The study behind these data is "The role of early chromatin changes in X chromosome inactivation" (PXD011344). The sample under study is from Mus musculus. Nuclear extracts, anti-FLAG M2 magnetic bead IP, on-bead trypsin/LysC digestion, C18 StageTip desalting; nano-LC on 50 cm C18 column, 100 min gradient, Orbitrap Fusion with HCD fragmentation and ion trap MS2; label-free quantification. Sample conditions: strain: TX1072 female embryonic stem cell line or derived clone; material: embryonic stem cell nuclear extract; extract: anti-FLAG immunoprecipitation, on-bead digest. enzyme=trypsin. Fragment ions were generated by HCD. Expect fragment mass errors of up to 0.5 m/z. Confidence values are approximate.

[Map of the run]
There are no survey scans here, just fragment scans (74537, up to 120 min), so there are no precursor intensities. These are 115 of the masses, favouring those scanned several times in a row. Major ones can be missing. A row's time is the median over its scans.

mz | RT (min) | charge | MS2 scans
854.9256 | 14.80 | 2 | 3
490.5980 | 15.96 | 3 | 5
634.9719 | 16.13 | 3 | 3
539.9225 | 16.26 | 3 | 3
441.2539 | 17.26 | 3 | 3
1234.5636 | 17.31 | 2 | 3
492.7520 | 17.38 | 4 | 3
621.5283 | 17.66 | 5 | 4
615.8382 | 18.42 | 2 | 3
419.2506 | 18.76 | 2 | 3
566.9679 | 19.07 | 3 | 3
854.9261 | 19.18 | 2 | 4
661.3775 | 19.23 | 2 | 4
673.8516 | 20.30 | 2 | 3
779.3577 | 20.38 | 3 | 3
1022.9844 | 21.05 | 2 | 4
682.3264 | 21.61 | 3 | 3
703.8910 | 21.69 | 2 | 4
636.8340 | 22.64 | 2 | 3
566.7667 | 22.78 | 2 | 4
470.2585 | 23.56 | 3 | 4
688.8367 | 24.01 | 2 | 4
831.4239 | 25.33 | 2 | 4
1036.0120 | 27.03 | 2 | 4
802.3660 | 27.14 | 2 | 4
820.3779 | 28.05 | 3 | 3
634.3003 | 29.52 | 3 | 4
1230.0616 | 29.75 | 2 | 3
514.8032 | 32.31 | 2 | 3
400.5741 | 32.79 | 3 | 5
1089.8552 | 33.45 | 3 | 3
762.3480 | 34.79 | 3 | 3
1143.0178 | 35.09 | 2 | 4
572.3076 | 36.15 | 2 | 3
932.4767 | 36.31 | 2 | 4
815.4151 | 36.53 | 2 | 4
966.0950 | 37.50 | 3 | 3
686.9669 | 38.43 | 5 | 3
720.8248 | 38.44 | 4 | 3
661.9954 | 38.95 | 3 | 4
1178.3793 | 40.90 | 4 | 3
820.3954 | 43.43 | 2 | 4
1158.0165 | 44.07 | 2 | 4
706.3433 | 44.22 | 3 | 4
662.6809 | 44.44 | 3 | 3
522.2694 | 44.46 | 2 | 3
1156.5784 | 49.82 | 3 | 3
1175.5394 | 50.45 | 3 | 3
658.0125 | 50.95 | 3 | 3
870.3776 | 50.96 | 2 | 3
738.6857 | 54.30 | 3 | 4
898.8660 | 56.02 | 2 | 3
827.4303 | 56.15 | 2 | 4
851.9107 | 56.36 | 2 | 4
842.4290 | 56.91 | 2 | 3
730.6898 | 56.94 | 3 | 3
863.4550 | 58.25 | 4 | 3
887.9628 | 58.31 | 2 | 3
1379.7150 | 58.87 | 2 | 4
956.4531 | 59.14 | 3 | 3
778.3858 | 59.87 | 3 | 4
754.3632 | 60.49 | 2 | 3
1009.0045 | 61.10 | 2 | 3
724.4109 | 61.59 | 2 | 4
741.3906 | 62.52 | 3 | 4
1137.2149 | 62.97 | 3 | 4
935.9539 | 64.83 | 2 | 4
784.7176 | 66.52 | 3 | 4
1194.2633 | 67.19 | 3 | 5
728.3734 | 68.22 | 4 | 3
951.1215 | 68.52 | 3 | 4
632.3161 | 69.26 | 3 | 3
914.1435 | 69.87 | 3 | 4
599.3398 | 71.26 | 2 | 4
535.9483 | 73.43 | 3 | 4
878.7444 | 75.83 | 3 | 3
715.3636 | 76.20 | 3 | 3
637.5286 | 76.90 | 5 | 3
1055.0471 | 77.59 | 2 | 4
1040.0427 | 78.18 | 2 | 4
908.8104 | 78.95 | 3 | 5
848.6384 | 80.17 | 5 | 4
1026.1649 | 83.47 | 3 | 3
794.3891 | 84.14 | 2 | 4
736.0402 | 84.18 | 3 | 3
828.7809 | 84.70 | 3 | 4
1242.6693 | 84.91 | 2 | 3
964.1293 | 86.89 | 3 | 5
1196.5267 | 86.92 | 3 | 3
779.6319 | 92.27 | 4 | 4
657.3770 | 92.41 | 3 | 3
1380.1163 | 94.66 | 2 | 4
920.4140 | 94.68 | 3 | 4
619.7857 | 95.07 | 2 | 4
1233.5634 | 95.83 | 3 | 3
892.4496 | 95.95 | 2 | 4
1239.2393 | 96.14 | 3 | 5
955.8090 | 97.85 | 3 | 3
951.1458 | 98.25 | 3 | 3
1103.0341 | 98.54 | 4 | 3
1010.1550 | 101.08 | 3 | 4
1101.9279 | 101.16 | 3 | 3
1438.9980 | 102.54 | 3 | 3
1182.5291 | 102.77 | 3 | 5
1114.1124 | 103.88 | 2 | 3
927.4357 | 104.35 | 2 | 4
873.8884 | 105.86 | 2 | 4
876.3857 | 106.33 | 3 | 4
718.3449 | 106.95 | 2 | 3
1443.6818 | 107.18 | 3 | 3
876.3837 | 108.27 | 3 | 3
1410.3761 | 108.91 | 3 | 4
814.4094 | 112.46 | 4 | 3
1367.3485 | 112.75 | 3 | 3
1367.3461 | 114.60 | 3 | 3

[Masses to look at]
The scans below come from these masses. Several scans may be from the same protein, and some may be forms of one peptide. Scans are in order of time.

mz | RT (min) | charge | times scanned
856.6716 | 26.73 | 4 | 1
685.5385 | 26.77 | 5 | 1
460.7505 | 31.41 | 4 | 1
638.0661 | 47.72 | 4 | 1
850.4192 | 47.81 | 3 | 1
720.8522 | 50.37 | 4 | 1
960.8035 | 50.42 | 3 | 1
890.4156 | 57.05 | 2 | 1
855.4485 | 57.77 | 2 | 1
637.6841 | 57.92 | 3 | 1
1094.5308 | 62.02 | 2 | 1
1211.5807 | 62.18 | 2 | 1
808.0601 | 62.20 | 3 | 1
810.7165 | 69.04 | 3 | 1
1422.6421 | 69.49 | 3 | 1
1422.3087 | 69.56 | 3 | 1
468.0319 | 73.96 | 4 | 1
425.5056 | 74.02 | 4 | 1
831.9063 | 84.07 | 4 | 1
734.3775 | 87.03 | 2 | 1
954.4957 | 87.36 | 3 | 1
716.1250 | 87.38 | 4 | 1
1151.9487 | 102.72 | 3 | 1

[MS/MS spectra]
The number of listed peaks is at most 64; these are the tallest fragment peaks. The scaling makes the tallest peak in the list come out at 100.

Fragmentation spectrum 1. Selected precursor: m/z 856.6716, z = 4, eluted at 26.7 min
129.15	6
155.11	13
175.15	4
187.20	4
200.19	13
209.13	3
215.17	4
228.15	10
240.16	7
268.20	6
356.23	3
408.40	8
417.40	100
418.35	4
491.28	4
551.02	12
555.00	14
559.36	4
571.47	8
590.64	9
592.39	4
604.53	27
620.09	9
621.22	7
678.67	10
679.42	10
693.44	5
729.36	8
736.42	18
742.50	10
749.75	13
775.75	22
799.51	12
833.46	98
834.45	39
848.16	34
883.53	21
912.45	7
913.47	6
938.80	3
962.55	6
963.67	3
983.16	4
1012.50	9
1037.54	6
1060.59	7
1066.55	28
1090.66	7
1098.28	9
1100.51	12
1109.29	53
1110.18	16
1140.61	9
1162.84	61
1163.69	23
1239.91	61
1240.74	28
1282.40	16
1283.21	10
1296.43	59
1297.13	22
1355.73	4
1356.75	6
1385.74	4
Sequence: NLSYHVHKEVPGADRYQEAEPGIPGSTTSQR - very strong, 99%
From: Splicing regulator ARVCF (Arvcf, P98203)
Matched peaks:
- y1, 175.15
- a2, 200.19
- b2, 228.15
- y8^2, 417.40
- y4, 491.28
- y11^2, 551.02
- b9^2, 555.00
- y5, 592.39
- b10^2, 604.53
- y6, 679.42
- y7, 736.42
- b20^3, 775.75
- y8, 833.46
- y8+i, 834.45
- b8-NH3, 962.55
- b8-NH3+i, 963.67
- y27^3, 983.16
- b28^3, 1012.50
- y28^3, 1037.54
- y29^3, 1066.55
- b9-H2O, 1090.66
- b19^2, 1098.28
- y11, 1100.51
- y21^2, 1109.29
- b20^2, 1162.84
- b22^2, 1239.91
- b23^2, 1296.43
- y25^2, 1355.73

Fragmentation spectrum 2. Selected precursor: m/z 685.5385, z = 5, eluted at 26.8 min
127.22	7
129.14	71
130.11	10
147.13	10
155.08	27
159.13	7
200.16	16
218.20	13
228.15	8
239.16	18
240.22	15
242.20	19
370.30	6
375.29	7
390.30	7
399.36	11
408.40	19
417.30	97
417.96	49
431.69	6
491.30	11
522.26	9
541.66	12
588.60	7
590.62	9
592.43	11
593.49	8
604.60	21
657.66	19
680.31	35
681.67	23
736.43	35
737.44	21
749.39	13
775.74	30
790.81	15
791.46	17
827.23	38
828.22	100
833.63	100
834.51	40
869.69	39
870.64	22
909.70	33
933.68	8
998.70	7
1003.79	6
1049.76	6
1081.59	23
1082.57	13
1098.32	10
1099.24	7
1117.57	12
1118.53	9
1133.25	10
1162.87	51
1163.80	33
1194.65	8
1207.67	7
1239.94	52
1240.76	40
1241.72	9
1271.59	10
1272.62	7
Same neutral mass as scan 1, in a different charge state and at about the same time. Recurring here: that scan's b19^2, b20^2, b20^3, b22^2, y4, y5, y7 and y8.
Sequence: NLSYHVHKEVPGADRYQEAEPGIPGSTTSQR - strong, 90%
From: Splicing regulator ARVCF (Arvcf, P98203)
Matched peaks:
- a2, 200.16
- b2, 228.15
- y3, 390.30
- y4, 491.30
- y5, 592.43
- b10^2, 604.60
- b12^2, 681.67
- y7, 736.43
- y7+i, 737.44
- b20^3, 775.74
- y8, 833.63
- y8+i, 834.51
- b19^2, 1098.32
- b20^2, 1162.87
- b10, 1207.67
- b22^2, 1239.94

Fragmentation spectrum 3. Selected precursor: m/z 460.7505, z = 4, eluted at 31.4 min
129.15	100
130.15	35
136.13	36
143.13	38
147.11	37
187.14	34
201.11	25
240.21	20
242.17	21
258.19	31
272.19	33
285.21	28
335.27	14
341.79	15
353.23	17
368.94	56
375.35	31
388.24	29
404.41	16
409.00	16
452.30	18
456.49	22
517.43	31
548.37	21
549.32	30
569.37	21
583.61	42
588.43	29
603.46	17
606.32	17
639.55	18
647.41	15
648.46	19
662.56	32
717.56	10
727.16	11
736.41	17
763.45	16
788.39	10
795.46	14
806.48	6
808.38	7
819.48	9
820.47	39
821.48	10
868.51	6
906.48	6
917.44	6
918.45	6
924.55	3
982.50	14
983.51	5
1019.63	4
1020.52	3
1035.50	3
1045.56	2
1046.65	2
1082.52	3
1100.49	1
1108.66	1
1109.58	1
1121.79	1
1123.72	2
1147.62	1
Sequence: SKHTDILKEAEAELQK - very strong, 99%
From: Protein MCM10 homolog (Mcm10, Q0VBD2)
Matched peaks:
- y1-H2O, 129.15
- y1, 147.11
- y2-NH3, 258.19
- b5^2, 285.21
- b3-H2O, 335.27
- b6^2, 341.79
- b3, 353.23
- b10^3, 375.35
- y3, 388.24
- p-H2O^4, 456.49
- y4, 517.43
- b5, 569.37
- y5, 588.43
- b12^2, 662.56
- y6, 717.56
- b13^2, 727.16
- y7, 788.39
- b7, 795.46
- y8, 917.44
- y9, 1045.56
- b10, 1123.72

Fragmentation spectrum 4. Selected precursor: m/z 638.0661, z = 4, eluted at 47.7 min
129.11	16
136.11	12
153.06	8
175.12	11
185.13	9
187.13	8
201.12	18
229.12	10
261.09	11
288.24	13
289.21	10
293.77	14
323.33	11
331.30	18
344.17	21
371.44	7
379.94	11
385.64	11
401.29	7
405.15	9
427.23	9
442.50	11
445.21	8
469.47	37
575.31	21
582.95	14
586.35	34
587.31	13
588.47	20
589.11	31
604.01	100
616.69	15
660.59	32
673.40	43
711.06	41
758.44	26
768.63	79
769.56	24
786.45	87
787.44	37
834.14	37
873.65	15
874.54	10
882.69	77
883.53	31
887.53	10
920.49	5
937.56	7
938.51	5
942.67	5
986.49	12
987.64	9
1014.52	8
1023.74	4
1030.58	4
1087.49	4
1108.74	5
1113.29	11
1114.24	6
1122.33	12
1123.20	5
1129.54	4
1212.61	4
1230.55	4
Sequence: SNTRDVIPMDTLGPDGYATVDRR - very strong, 99%
From: Splicing regulator ARVCF (Arvcf, P98203)
Matched peaks:
- Imm-Y, 136.11
- y1, 175.12
- b2-NH3, 185.13
- y2, 331.30
- b8^2, 442.50
- y8^2, 469.47
- y10^2, 575.31
- y16^3, 589.11
- y11^2, 604.01
- y12^2, 660.59
- b6, 673.40
- y13^2, 711.06
- a7, 758.44
- y14^2, 768.63
- b7, 786.45
- b7+i, 787.44
- y15^2, 834.14
- y16-H2O^2, 873.65
- y16^2, 882.69
- y8-NH3, 920.49
- y8, 937.56
- y8+i, 938.51
- a9, 986.49
- b9, 1014.52
- b10, 1129.54
- b11-H2O, 1212.61
- b11, 1230.55

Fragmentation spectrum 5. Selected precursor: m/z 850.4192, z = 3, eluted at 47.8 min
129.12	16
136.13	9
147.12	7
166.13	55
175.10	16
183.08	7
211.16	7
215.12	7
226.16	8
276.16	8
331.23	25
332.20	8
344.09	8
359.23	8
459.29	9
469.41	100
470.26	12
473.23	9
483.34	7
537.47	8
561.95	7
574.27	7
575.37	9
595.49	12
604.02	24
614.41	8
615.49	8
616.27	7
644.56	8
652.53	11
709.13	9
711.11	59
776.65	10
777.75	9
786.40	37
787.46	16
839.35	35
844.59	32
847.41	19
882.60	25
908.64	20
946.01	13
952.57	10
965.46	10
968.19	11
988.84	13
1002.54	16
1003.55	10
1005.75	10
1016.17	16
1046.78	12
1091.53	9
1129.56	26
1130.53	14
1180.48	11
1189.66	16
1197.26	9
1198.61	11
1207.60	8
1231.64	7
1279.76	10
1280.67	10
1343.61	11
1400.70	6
The same neutral mass as scan 4, in a different charge state and at about the same time. Recurring here: scan 4's b10, y1, y2, y8^2, y10^2, y11^2, y13^2 and y16^2.
Sequence: SNTRDVIPMDTLGPDGYATVDRR - very strong, 99%
From: Splicing regulator ARVCF (Arvcf, P98203)
Matched peaks:
- Imm-Y, 136.13
- y2^2, 166.13
- y1, 175.10
- y2, 331.23
- y6^2, 359.23
- b4, 459.29
- y8^2, 469.41
- b5, 574.27
- y10^2, 575.37
- y11^2, 604.02
- y13^2, 711.11
- b7, 786.40
- b7+i, 787.46
- p-H2O^3, 844.59
- y16^2, 882.60
- b18^2, 952.57
- y18^2, 988.84
- b10, 1129.56
- b10+i, 1130.53
- y22^2, 1231.64
- b12, 1343.61
- b13, 1400.70

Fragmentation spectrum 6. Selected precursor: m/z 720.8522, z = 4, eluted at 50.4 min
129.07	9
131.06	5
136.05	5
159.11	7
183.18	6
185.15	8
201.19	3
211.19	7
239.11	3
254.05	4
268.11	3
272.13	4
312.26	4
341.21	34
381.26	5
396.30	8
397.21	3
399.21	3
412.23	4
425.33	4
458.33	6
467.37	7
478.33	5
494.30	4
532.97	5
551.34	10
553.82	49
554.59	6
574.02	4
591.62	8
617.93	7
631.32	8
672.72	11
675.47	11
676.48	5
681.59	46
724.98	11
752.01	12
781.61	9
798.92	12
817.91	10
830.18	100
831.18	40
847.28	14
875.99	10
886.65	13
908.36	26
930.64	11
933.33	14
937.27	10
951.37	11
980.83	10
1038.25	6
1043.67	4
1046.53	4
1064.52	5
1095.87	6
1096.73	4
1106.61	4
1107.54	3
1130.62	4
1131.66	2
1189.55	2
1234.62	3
Sequence: GTPSSGGFDDSTLPLVDKSLDGEKSNTR - very strong, 99%
From: Splicing regulator ARVCF (Arvcf, P98203)
Matched peaks:
- a2, 131.06
- b2, 159.11
- y7^2, 396.30
- b5-H2O, 412.23
- y15^3 or y10^2, 553.82
- y11^2, 617.93
- y12^2, 675.47
- y13^2 or y20-H2O^3, 724.98
- y14^2, 781.61
- y22^3, 798.92
- y23^3, 817.91
- y15^2, 830.18
- y25^3, 875.99
- y16^2, 886.65
- y26^3, 908.36
- y17^2, 937.27
- y18^2, 980.83
- y19^2, 1038.25
- y20^2, 1095.87
- y10, 1106.61
- y10+i, 1107.54
- y11, 1234.62

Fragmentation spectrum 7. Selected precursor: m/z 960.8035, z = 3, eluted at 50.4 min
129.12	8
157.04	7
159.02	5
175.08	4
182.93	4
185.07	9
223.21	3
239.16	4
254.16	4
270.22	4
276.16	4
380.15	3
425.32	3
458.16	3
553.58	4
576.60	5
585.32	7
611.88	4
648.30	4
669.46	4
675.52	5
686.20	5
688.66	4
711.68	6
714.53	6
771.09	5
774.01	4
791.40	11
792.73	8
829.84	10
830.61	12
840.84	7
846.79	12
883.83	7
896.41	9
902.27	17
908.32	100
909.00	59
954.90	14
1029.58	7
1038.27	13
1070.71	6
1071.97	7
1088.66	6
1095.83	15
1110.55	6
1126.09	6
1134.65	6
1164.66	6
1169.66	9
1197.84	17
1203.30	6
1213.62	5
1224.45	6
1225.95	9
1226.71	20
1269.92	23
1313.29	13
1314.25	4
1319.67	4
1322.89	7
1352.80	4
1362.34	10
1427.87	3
Same neutral mass as scan 6, in a different charge state and at about the same time. The peaks in common include scan 6's b2, y12^2, y15^2, y19^2, y20^2 and y26^3.
Sequence: GTPSSGGFDDSTLPLVDKSLDGEKSNTR - very strong, 99%
From: Splicing regulator ARVCF (Arvcf, P98203)
Matched peaks:
- y1-H2O, 157.04
- b2, 159.02
- y1, 175.08
- y2, 276.16
- y12^2, 675.52
- y7, 791.40
- y15^2, 829.84
- y24^3, 846.79
- y26-H2O^3, 902.27
- y26^3, 908.32
- p-H2O^3, 954.90
- y19^2, 1038.27
- y10-H2O, 1088.66
- y20^2, 1095.83
- y22^2, 1197.84
- y23^2, 1225.95
- y24^2, 1269.92
- y25^2, 1313.29
- b14, 1319.67

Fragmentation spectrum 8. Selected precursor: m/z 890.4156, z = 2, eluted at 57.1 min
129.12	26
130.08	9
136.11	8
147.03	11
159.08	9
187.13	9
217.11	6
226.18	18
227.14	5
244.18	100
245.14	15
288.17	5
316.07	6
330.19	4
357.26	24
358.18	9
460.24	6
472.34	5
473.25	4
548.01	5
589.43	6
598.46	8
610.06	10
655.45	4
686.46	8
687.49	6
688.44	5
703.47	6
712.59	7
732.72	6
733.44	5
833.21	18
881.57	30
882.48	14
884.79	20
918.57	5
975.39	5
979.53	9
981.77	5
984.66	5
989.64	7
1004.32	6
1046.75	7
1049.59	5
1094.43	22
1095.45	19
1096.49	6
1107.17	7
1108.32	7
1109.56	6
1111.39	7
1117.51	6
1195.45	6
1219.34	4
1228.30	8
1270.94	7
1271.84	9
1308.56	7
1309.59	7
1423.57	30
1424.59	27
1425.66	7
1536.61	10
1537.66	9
Sequence: DAEMDRNFDTLDLPK - very strong, 99%
From: Splicing regulator ARVCF (Arvcf, P98203)
Matched peaks:
- y1-H2O, 129.12
- y1, 147.03
- a2, 159.08
- b2, 187.13
- y2-H2O, 226.18
- y2, 244.18
- a3, 288.17
- b3, 316.07
- y3, 357.26
- y4, 472.34
- b10^2, 598.46
- y10^2, 610.06
- y6, 686.46
- y14^2, 833.21
- p-H2O^2, 881.57
- b8, 979.53
- b9, 1094.43
- b9+i, 1095.45
- b10, 1195.45
- b11, 1308.56
- b11+i, 1309.59
- b12, 1423.57
- b12+i, 1424.59
- b13, 1536.61
- b13+i, 1537.66

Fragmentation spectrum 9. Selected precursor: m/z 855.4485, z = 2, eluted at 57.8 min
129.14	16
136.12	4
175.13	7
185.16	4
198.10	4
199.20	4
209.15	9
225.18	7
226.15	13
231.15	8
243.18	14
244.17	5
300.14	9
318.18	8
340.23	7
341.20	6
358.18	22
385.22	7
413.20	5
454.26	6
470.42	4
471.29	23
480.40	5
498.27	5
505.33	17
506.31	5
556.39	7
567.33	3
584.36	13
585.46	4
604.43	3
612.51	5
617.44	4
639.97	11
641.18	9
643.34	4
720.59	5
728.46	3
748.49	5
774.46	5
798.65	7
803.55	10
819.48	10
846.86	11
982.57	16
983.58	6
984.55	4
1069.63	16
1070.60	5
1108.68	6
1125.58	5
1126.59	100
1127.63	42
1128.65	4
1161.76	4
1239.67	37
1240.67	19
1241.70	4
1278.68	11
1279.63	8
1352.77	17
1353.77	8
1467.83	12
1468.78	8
Sequence: NKDLIGSYAMTELVR - very strong, 99%
From: Splicing regulator ARVCF (Arvcf, P98203)
Matched peaks:
- Imm-Y, 136.12
- y1, 175.13
- b2-H2O, 225.18
- b2-NH3, 226.15
- b2, 243.18
- b3-H2O, 340.23
- b3, 358.18
- b4-NH3, 454.26
- b4, 471.29
- y4-H2O, 498.27
- a5, 556.39
- b5-NH3, 567.33
- b5, 584.36
- b5+i, 585.46
- y5, 617.44
- b7, 728.46
- y6, 748.49
- y14^2, 798.65
- y7, 819.48
- y8, 982.57
- y8+i, 983.58
- y9, 1069.63
- y9+i, 1070.60
- y10-H2O, 1108.68
- y10, 1126.59
- y10+i, 1127.63
- y11, 1239.67
- y11+i, 1240.67
- y12, 1352.77
- y12+i, 1353.77
- y13, 1467.83
- y13+i, 1468.78

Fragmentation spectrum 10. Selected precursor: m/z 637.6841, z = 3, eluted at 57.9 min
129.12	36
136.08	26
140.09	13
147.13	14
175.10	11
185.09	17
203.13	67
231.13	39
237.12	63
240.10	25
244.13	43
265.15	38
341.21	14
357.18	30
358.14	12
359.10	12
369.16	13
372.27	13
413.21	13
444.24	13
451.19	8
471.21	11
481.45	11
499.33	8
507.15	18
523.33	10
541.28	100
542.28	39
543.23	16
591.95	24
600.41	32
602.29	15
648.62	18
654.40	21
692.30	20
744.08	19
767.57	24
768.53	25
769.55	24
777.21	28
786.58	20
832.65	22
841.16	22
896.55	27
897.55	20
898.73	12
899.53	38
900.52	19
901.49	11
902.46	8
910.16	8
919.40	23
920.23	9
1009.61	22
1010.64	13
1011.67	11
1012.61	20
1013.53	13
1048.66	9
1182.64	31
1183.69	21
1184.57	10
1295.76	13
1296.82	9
Sequence: TEQGTVIGLLNANPMKPK - very strong, 99%
From: Protein MCM10 homolog (Mcm10, Q0VBD2)
Matched peaks:
- y1-H2O, 129.12
- y1, 147.13
- a2, 203.13
- b2, 231.13
- y2, 244.13
- b3-H2O, 341.21
- b3, 359.10
- y3, 372.27
- b5-H2O or y14^3, 499.33
- y9^2 or b10^2, 507.15
- y11^2, 591.95
- y5, 600.41
- y12^2, 648.62
- y15^2, 777.21
- b8, 786.58
- y16^2, 841.16
- y17-H2O^2, 896.55
- y8 or b9, 899.53
- y9 or b10, 1012.61
- y11, 1182.64
- y11+i, 1183.69
- y12, 1295.76
- y12+i, 1296.82

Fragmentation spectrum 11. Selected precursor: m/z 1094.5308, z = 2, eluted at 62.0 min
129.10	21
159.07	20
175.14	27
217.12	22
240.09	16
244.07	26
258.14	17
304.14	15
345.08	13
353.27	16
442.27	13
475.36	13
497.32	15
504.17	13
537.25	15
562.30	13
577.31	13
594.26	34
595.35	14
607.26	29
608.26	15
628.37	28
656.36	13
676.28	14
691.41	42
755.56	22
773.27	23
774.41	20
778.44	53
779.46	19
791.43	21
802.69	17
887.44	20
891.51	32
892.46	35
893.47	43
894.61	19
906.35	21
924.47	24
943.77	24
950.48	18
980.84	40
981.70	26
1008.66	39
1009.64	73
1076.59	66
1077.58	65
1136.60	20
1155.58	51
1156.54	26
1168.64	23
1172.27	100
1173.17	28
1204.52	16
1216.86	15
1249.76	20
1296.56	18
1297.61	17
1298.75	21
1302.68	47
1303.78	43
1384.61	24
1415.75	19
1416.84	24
Sequence: GISEGDDVLFFDDSPPPRPK - very strong, 99%
From: Protein MCM10 homolog (Mcm10, Q0VBD2)
Matched peaks:
- y1-H2O, 129.10
- b3-H2O, 240.09
- y2, 244.07
- b3, 258.14
- y4, 497.32
- y5-NH3, 577.31
- y5, 594.26
- y5+i, 595.35
- b7-H2O, 656.36
- y6, 691.41
- b8, 773.27
- y7, 778.44
- y7+i, 779.46
- y16-H2O^2, 892.46
- y8, 893.47
- y8+i, 894.61
- y9, 1008.66
- y18^2, 1009.64
- y10, 1155.58
- y10+i, 1156.54
- y11, 1302.68
- y11+i, 1303.78
- y12, 1415.75

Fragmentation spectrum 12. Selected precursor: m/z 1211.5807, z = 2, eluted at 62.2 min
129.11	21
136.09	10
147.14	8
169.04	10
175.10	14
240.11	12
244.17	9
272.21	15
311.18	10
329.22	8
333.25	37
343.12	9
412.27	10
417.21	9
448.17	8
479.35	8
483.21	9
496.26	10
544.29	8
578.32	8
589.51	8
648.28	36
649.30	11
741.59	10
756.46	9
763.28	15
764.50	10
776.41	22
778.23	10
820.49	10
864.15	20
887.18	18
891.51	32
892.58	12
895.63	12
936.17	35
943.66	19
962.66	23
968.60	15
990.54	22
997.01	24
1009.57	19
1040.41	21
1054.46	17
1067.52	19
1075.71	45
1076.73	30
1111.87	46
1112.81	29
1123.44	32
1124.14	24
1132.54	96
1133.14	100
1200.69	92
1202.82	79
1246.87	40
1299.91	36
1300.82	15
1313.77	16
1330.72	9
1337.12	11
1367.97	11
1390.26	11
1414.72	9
Compared with scan 7, this peptide measures about 458.24 Da lighter. Shifted by that mass, divided by the ion's charge: that scan's y7 to 333.25 (y3 here), y22^2 to 968.60 (y18^2 here), y23^2 to 997.01 (y19^2 here).
Sequence: GTPSSGGFDDSTLPLVDKSLDGEK - very strong, 99%
From: Splicing regulator ARVCF (Arvcf, P98203)
Matched peaks:
- y1-H2O, 129.11
- y1, 147.14
- y3, 333.25
- b4, 343.12
- b5-H2O, 412.27
- y4, 448.17
- b7, 544.29
- y6, 648.28
- y6+i, 649.30
- y7, 776.41
- y8, 891.51
- y8+i, 892.58
- y18^2, 968.60
- y9, 990.54
- y19^2, 997.01
- y22^2, 1132.54
- y11, 1200.69
- p-H2O^2, 1202.82
- y12, 1313.77
- y13 or b15-H2O, 1414.72

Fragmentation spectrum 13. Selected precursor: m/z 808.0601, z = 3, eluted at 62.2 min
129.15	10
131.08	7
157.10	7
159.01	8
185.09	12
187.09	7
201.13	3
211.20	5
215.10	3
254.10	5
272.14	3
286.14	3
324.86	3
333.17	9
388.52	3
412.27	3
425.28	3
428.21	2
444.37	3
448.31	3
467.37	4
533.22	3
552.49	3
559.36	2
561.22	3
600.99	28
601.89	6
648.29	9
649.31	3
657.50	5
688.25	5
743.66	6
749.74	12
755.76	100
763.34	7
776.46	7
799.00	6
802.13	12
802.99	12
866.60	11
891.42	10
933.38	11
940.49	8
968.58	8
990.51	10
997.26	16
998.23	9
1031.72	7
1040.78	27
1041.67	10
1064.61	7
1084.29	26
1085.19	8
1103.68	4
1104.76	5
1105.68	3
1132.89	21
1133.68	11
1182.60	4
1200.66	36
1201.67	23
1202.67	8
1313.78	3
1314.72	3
Same neutral mass as scan 12, at another charge and at about the same time. Recurring here: scan 12's y7, y8, y9, y11, y12, y18^2, y19^2 and y22^2.
Sequence: GTPSSGGFDDSTLPLVDKSLDGEK - very strong, 99%
From: Splicing regulator ARVCF (Arvcf, P98203)
Matched peaks:
- a2, 131.08
- b2, 159.01
- y3, 333.17
- b5-H2O, 412.27
- y4, 448.31
- y10^2, 552.49
- y5, 561.22
- y11^2, 600.99
- y6, 648.29
- y6+i, 649.31
- y12^2, 657.50
- y22^3, 755.76
- y7, 776.46
- p-H2O^3, 802.13
- y16^2, 866.60
- y8, 891.42
- y18^2, 968.58
- y9, 990.51
- y19^2, 997.26
- y20^2, 1040.78
- y21^2, 1084.29
- y10, 1103.68
- y22^2, 1132.89
- y11-H2O, 1182.60
- y11, 1200.66
- y11+i, 1201.67
- y12, 1313.78
- y12+i, 1314.72

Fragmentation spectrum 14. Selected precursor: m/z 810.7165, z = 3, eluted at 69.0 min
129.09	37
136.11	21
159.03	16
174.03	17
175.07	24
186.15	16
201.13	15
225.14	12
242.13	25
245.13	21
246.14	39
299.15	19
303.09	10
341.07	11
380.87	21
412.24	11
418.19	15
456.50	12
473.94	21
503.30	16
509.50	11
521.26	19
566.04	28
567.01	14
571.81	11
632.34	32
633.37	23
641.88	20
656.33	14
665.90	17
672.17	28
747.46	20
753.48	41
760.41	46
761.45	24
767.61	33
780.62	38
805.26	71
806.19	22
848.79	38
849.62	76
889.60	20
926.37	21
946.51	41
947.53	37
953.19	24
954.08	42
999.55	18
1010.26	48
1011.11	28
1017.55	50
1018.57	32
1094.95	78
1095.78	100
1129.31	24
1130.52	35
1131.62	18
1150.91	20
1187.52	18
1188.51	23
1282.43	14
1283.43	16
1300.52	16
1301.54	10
Sequence: (+42.01)-MEDCNVHSAASILASVKEQEAR - very strong, 99%
From: Splicing regulator ARVCF (Arvcf, P98203)
Matched peaks:
- b1, 174.03
- y1, 175.07
- y2, 246.14
- b2, 303.09
- y6^2, 380.87
- b3, 418.19
- y8^2, 473.94
- y4, 503.30
- y9^2, 509.50
- y10^2, 566.04
- y5, 632.34
- b12-H2O^2, 641.88
- y12^2, 665.90
- y6, 760.41
- y6+i, 761.45
- y15^2, 780.62
- y16^2, 848.79
- y17-H2O^2, 889.60
- y8, 946.51
- y9-H2O, 999.55
- y9, 1017.55
- y9+i, 1018.57
- y21^2, 1129.31
- y10, 1130.52
- y10+i, 1131.62
- b11, 1187.52
- b12, 1300.52
- b12+i, 1301.54

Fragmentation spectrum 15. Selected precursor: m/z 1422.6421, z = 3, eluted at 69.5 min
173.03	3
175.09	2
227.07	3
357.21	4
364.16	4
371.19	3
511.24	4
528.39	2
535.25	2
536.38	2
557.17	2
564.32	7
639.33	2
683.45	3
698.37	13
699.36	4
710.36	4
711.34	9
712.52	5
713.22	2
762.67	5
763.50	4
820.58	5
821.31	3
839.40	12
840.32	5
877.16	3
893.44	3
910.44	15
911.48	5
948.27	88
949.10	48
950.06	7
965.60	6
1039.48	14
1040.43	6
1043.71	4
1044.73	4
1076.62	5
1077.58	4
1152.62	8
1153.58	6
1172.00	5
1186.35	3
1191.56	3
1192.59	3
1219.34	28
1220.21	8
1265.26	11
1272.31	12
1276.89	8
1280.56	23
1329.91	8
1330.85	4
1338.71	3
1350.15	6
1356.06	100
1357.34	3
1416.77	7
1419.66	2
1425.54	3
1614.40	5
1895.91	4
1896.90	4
Sequence: SLPEHFQ(+0.98)AEPYGLEDDTRSLAADDEGGPDLEPDYSTATR - very weak, 30%
From: Splicing regulator ARVCF (Arvcf, P98203), if the peptide is right
Matched peaks:
- y1, 175.09
- y5, 535.25
- b5, 564.32
- y6, 698.37
- y6+i, 699.36
- b6, 711.34
- b6+i, 712.52
- y8, 910.44
- b8, 911.48
- y9, 1039.48
- y10, 1152.62
- y10+i, 1153.58
- y23^2, 1219.34
- b23^2, 1272.31
- y24^2, 1276.89
- y35^3, 1280.56
- b24^2, 1329.91
- y37^3, 1356.06
- p-H2O^3, 1416.77

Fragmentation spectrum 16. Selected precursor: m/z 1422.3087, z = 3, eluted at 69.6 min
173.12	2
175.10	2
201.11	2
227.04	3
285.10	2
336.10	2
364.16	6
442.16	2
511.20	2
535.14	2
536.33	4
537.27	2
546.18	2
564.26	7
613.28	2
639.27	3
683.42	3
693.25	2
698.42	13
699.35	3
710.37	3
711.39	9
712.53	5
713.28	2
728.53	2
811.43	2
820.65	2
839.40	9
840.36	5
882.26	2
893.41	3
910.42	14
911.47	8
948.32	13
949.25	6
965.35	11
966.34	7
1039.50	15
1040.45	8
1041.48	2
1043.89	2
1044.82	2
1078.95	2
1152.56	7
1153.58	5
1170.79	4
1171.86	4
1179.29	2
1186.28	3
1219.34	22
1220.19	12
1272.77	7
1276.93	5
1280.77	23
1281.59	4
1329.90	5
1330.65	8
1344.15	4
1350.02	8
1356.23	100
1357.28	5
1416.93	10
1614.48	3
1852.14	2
Sequence: SLPEHFQAEPYGLEDDTRSLAADDEGGPDLEPDYSTATR - strong, 90%
From: Splicing regulator ARVCF (Arvcf, P98203)
Matched peaks:
- a2, 173.12
- y1, 175.10
- b2, 201.11
- a5, 536.33
- b5, 564.26
- b6-H2O, 693.25
- y6, 698.42
- y6+i, 699.35
- b6, 711.39
- b6+i, 712.53
- a7, 811.43
- b7, 839.40
- b7+i, 840.36
- y8 or b8, 910.42
- b17^2, 965.35
- y9 or b9, 1039.50
- y10, 1152.56
- y10+i, 1153.58
- b21^2, 1179.29
- y23^2, 1219.34

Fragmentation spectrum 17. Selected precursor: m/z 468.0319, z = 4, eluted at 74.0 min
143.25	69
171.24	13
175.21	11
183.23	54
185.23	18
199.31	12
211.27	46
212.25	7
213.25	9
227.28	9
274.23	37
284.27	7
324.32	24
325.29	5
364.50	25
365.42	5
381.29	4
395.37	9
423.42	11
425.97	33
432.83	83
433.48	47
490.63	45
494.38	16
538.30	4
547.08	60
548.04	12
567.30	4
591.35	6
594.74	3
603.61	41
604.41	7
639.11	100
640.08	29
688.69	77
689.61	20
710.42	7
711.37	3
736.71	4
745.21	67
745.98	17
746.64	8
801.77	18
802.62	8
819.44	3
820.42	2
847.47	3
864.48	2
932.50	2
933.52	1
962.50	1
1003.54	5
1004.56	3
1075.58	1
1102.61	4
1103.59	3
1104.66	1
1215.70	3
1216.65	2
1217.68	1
Sequence: GLPLLVALLDHPRAEVR - very strong, 99%
From: Splicing regulator ARVCF (Arvcf, P98203)
Matched peaks:
- a2, 143.25
- b2, 171.24
- y1, 175.21
- y2, 274.23
- y6^2, 364.50
- b4, 381.29
- y7^2, 432.83
- y8^2, 490.63
- b5, 494.38
- y9^2, 547.08
- y15^3, 567.30
- y10^2, 603.61
- y11^2, 639.11
- y12^2, 688.69
- y6-NH3, 710.42
- y6-NH3+i, 711.37
- y13^2, 745.21
- y14^2, 801.77
- y7-NH3, 847.47
- y7, 864.48

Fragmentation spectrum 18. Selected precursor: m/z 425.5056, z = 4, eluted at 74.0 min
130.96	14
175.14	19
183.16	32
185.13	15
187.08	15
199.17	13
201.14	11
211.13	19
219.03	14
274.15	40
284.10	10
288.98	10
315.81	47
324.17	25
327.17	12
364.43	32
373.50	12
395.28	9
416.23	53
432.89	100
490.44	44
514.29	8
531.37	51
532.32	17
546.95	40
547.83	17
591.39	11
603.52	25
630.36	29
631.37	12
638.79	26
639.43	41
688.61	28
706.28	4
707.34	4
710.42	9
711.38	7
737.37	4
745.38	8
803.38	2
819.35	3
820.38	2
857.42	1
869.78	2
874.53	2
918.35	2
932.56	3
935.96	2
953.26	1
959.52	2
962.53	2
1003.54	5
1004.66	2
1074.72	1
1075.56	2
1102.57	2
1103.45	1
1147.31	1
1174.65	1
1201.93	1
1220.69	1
Compared with scan 17, the neutral mass is about 170.11 Da lighter. Shared peaks include that scan's y6^2, y7^2, y8^2, y9^2, y10^2, y11^2, y12^2 and y13^2. Moved by the same mass: that scan's b4 to 211.13 (b2 here), b5 to 324.17 (b3 here).
Sequence: PLLVALLDHPRAEVR - very strong, 99%
From: Splicing regulator ARVCF (Arvcf, P98203)
Matched peaks:
- y1, 175.14
- a2, 183.16
- b2, 211.13
- y2, 274.15
- y7^3, 288.98
- y5^2, 315.81
- b3, 324.17
- y8^3, 327.17
- y6^2, 364.43
- a4, 395.28
- y7^2, 432.89
- y8^2, 490.44
- y9^2, 546.95
- y10^2, 603.52
- y5, 630.36
- y5+i, 631.37
- y11^2, 638.79
- y12^2, 688.61
- y6-NH3, 710.42
- y13^2, 745.38
- y9-NH3, 1075.56

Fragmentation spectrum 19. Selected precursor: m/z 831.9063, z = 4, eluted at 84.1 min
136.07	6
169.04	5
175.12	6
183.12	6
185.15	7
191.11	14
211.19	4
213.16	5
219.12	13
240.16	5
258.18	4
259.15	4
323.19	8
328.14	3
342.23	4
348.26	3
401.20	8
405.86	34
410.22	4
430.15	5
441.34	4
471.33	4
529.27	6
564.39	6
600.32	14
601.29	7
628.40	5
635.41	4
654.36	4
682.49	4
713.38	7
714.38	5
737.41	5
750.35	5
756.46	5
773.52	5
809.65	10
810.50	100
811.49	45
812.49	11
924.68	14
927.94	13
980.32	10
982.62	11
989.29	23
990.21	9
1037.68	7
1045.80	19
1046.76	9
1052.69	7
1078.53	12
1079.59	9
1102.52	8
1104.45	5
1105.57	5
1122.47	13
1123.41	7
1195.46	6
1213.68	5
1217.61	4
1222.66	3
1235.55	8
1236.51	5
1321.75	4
Sequence: AFEDTADDAGELIEERPPFPAATAPLAQPER - very strong, 99%
From: Splicing regulator ARVCF (Arvcf, P98203)
Matched peaks:
- y1, 175.12
- a2, 191.11
- b2, 219.12
- b3, 348.26
- y3, 401.20
- y7^2, 405.86
- y8^2, 441.34
- y4, 529.27
- b5, 564.39
- y5, 600.32
- y5+i, 601.29
- b6, 635.41
- y6, 713.38
- b7, 750.35
- y7, 810.50
- y7+i, 811.49
- y17^2, 924.68
- y18-H2O^2, 980.32
- y9, 982.62
- y18^2, 989.29
- y19^2, 1045.80
- b19^2, 1052.69
- b11-H2O, 1104.45
- b11, 1122.47
- b11+i, 1123.41
- b23-H2O^2, 1213.68
- b12-H2O, 1217.61
- b23^2, 1222.66
- b12, 1235.55
- b12+i, 1236.51

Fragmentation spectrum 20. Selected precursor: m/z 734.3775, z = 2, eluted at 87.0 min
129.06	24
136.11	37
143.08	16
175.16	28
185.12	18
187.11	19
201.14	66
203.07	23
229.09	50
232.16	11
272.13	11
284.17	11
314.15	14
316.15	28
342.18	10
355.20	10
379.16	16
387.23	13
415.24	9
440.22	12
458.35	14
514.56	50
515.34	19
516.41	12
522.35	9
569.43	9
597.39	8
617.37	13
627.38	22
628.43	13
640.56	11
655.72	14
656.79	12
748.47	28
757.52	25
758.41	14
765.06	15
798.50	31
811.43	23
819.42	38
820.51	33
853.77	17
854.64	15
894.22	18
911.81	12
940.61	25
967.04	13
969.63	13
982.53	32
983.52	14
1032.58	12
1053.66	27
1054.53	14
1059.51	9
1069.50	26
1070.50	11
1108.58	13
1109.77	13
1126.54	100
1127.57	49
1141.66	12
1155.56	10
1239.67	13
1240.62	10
Against scan 9, the neutral mass is about 242.14 Da lighter. Shared peaks include scan 9's y1, y5, y6, y7, y8, y9, y10 and y11. Moved by the same mass: that scan's b4 to 229.09 (b2 here), b5 to 342.18 (b3 here).
Sequence: DLIGSYAMTELVR - very strong, 99%
From: Splicing regulator ARVCF (Arvcf, P98203)
Matched peaks:
- Imm-Y, 136.11
- y1, 175.16
- a2, 201.14
- b2, 229.09
- a3, 314.15
- b3, 342.18
- y3, 387.23
- y5, 617.37
- y6, 748.47
- y7, 819.42
- y8, 982.53
- y8+i, 983.52
- y9, 1069.50
- y9+i, 1070.50
- y10-H2O, 1108.58
- y10, 1126.54
- y10+i, 1127.57
- y11, 1239.67
- y11+i, 1240.62

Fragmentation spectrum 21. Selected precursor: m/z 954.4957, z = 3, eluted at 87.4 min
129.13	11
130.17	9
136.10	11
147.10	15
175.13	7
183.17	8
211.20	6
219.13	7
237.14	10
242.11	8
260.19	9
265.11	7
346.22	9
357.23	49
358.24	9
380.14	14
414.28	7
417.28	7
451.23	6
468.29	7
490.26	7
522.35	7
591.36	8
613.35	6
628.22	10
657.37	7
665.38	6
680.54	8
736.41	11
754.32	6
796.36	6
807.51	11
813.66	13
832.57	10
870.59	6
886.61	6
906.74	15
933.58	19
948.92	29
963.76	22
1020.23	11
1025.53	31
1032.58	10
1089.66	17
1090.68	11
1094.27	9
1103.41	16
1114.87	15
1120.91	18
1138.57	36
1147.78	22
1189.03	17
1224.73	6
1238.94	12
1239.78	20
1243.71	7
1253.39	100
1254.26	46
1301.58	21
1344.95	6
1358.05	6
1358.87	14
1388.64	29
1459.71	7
Sequence: AARDNEVRELVTGTLWNLSSYEPLK - very strong, 99%
From: Splicing regulator ARVCF (Arvcf, P98203)
Matched peaks:
- y1-H2O, 129.13
- Imm-Y, 136.10
- y1, 147.10
- y2-H2O, 242.11
- y2, 260.19
- y3, 357.23
- y3+i, 358.24
- b4, 414.28
- y4-H2O, 468.29
- b6, 657.37
- b18^3, 680.54
- y6, 736.41
- y13^2, 754.32
- b15^2, 813.66
- b16^2, 906.74
- b17^2, 963.76
- b18^2, 1020.23
- y9-H2O, 1032.58
- y19-H2O^2, 1094.27
- y19^2, 1103.41
- b21^2, 1189.03
- y21^2, 1224.73
- b22^2, 1253.39
- b23^2, 1301.58
- b24^2, 1358.05

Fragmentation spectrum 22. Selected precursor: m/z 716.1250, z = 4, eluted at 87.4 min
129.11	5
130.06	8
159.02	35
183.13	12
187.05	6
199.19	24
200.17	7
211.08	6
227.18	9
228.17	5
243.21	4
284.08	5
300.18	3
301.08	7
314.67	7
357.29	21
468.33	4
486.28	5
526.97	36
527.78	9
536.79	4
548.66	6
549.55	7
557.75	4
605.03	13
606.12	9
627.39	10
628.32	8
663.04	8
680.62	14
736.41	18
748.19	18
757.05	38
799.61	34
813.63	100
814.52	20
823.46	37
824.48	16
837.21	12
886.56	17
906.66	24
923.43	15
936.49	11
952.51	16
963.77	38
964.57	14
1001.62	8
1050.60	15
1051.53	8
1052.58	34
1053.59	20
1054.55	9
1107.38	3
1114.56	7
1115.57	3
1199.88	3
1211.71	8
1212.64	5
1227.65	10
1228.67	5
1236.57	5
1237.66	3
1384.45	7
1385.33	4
Same neutral mass as scan 21, at another charge and at about the same time. Shared peaks include scan 21's b15^2, b16^2, b17^2, b18^3, y3 and y6.
Sequence: AARDNEVRELVTGTLWNLSSYEPLK - very strong, 99%
From: Splicing regulator ARVCF (Arvcf, P98203)
Matched peaks:
- y1-H2O, 129.11
- y1-NH3, 130.06
- Imm-W, 159.02
- y2-NH3, 243.21
- y3, 357.29
- y4-H2O, 468.33
- y4, 486.28
- b16^3, 605.03
- b11^2, 627.39
- b18^3, 680.62
- y6, 736.41
- b14-H2O^2, 748.19
- b14^2, 757.05
- b15^2, 813.63
- y7, 823.46
- y7+i, 824.48
- b16^2, 906.66
- y8, 936.49
- b17^2, 963.77
- y9, 1050.60
- y9+i, 1051.53
- b20^2, 1107.38

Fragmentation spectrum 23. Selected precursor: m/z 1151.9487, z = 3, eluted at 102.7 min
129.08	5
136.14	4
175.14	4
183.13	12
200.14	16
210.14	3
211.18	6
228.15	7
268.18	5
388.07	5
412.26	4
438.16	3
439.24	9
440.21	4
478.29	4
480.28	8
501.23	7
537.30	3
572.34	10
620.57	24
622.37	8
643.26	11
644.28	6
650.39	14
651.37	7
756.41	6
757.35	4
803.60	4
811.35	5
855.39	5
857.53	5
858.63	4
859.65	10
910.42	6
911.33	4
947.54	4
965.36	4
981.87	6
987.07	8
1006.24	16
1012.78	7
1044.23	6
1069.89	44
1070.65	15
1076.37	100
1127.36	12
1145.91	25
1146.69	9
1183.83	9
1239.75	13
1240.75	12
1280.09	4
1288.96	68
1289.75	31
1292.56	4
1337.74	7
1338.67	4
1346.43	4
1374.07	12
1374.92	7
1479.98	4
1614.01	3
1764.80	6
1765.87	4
Sequence: QVPLGPDGLPLLDGGPPLGSFADGPLDRHYLLR at M+1 - weak, 40%
From: Splicing regulator ARVCF (Arvcf, P98203), if the peptide is right
Matched peaks:
- Imm-Y, 136.14
- y1, 175.14
- a2, 200.14
- b2-H2O, 210.14
- b2-NH3, 211.18
- b2, 228.15
- b4, 438.16
- b9^2, 439.24
- b5-NH3, 478.29
- y10^2, 620.57
- y17^3, 643.26
- b17-H2O^2, 803.60
- y6, 857.53
- y28^3, 987.07
- y18^2, 1012.78
- y20^2, 1069.89
- y31^3, 1076.37
- y21^2 or b24-H2O^2, 1127.36
- p-H2O^3, 1145.91
- y22^2, 1183.83
- y10, 1239.75
- y10+i, 1240.75
- y24^2, 1288.96
- y11-NH3, 1337.74
- y11-NH3+i, 1338.67
- y26^2, 1374.07
- y28^2, 1479.98

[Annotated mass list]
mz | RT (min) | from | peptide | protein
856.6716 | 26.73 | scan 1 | NLSYHVHKEVPGADRYQEAEPGIPGSTTSQR | Arvcf
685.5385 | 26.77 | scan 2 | NLSYHVHKEVPGADRYQEAEPGIPGSTTSQR | Arvcf
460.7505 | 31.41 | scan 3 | SKHTDILKEAEAELQK | Mcm10
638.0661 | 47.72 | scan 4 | SNTRDVIPMDTLGPDGYATVDRR | Arvcf
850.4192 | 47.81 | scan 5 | SNTRDVIPMDTLGPDGYATVDRR | Arvcf
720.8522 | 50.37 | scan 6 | GTPSSGGFDDSTLPLVDKSLDGEKSNTR | Arvcf
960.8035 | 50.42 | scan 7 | GTPSSGGFDDSTLPLVDKSLDGEKSNTR | Arvcf
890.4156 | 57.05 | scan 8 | DAEMDRNFDTLDLPK | Arvcf
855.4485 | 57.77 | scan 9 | NKDLIGSYAMTELVR | Arvcf
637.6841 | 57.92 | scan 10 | TEQGTVIGLLNANPMKPK | Mcm10
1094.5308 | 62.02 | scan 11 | GISEGDDVLFFDDSPPPRPK | Mcm10
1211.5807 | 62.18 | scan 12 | GTPSSGGFDDSTLPLVDKSLDGEK | Arvcf
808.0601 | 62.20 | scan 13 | GTPSSGGFDDSTLPLVDKSLDGEK | Arvcf
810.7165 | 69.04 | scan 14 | (+42.01)-MEDCNVHSAASILASVKEQEAR | Arvcf
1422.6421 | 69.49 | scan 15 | SLPEHFQ(+0.98)AEPYGLEDDTRSLAADDEGGPDLEPDYSTATR (only a guess) | Arvcf, if the peptide is right
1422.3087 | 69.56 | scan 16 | SLPEHFQAEPYGLEDDTRSLAADDEGGPDLEPDYSTATR | Arvcf
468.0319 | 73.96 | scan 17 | GLPLLVALLDHPRAEVR | Arvcf
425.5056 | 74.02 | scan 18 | PLLVALLDHPRAEVR | Arvcf
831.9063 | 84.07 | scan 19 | AFEDTADDAGELIEERPPFPAATAPLAQPER | Arvcf
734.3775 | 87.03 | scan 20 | DLIGSYAMTELVR | Arvcf
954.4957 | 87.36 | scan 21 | AARDNEVRELVTGTLWNLSSYEPLK | Arvcf
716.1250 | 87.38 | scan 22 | AARDNEVRELVTGTLWNLSSYEPLK | Arvcf
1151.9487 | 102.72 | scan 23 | QVPLGPDGLPLLDGGPPLGSFADGPLDRHYLLR at M+1 (only a guess) | Arvcf, if the peptide is right

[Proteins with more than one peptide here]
- Scans 1, 2, 4, 5, 6, 7, 8, 9, 12, 13, 14, 16, 17, 18, 19, 20, 21 and 22: 13 peptides of Splicing regulator ARVCF (Arvcf, P98203). These scans cover residues 1-22, 251-289, 302-332, 403-419, 456-480, 579-609, 634-648, 743-757 and 861-907 of its 962 residues. Scans 15 and 23 may belong here too.
- Scans 3, 10 and 11: 3 peptides of Protein MCM10 homolog (Mcm10, Q0VBD2). These scans cover residues 361-378, 643-662 and 749-764 of its 885 residues.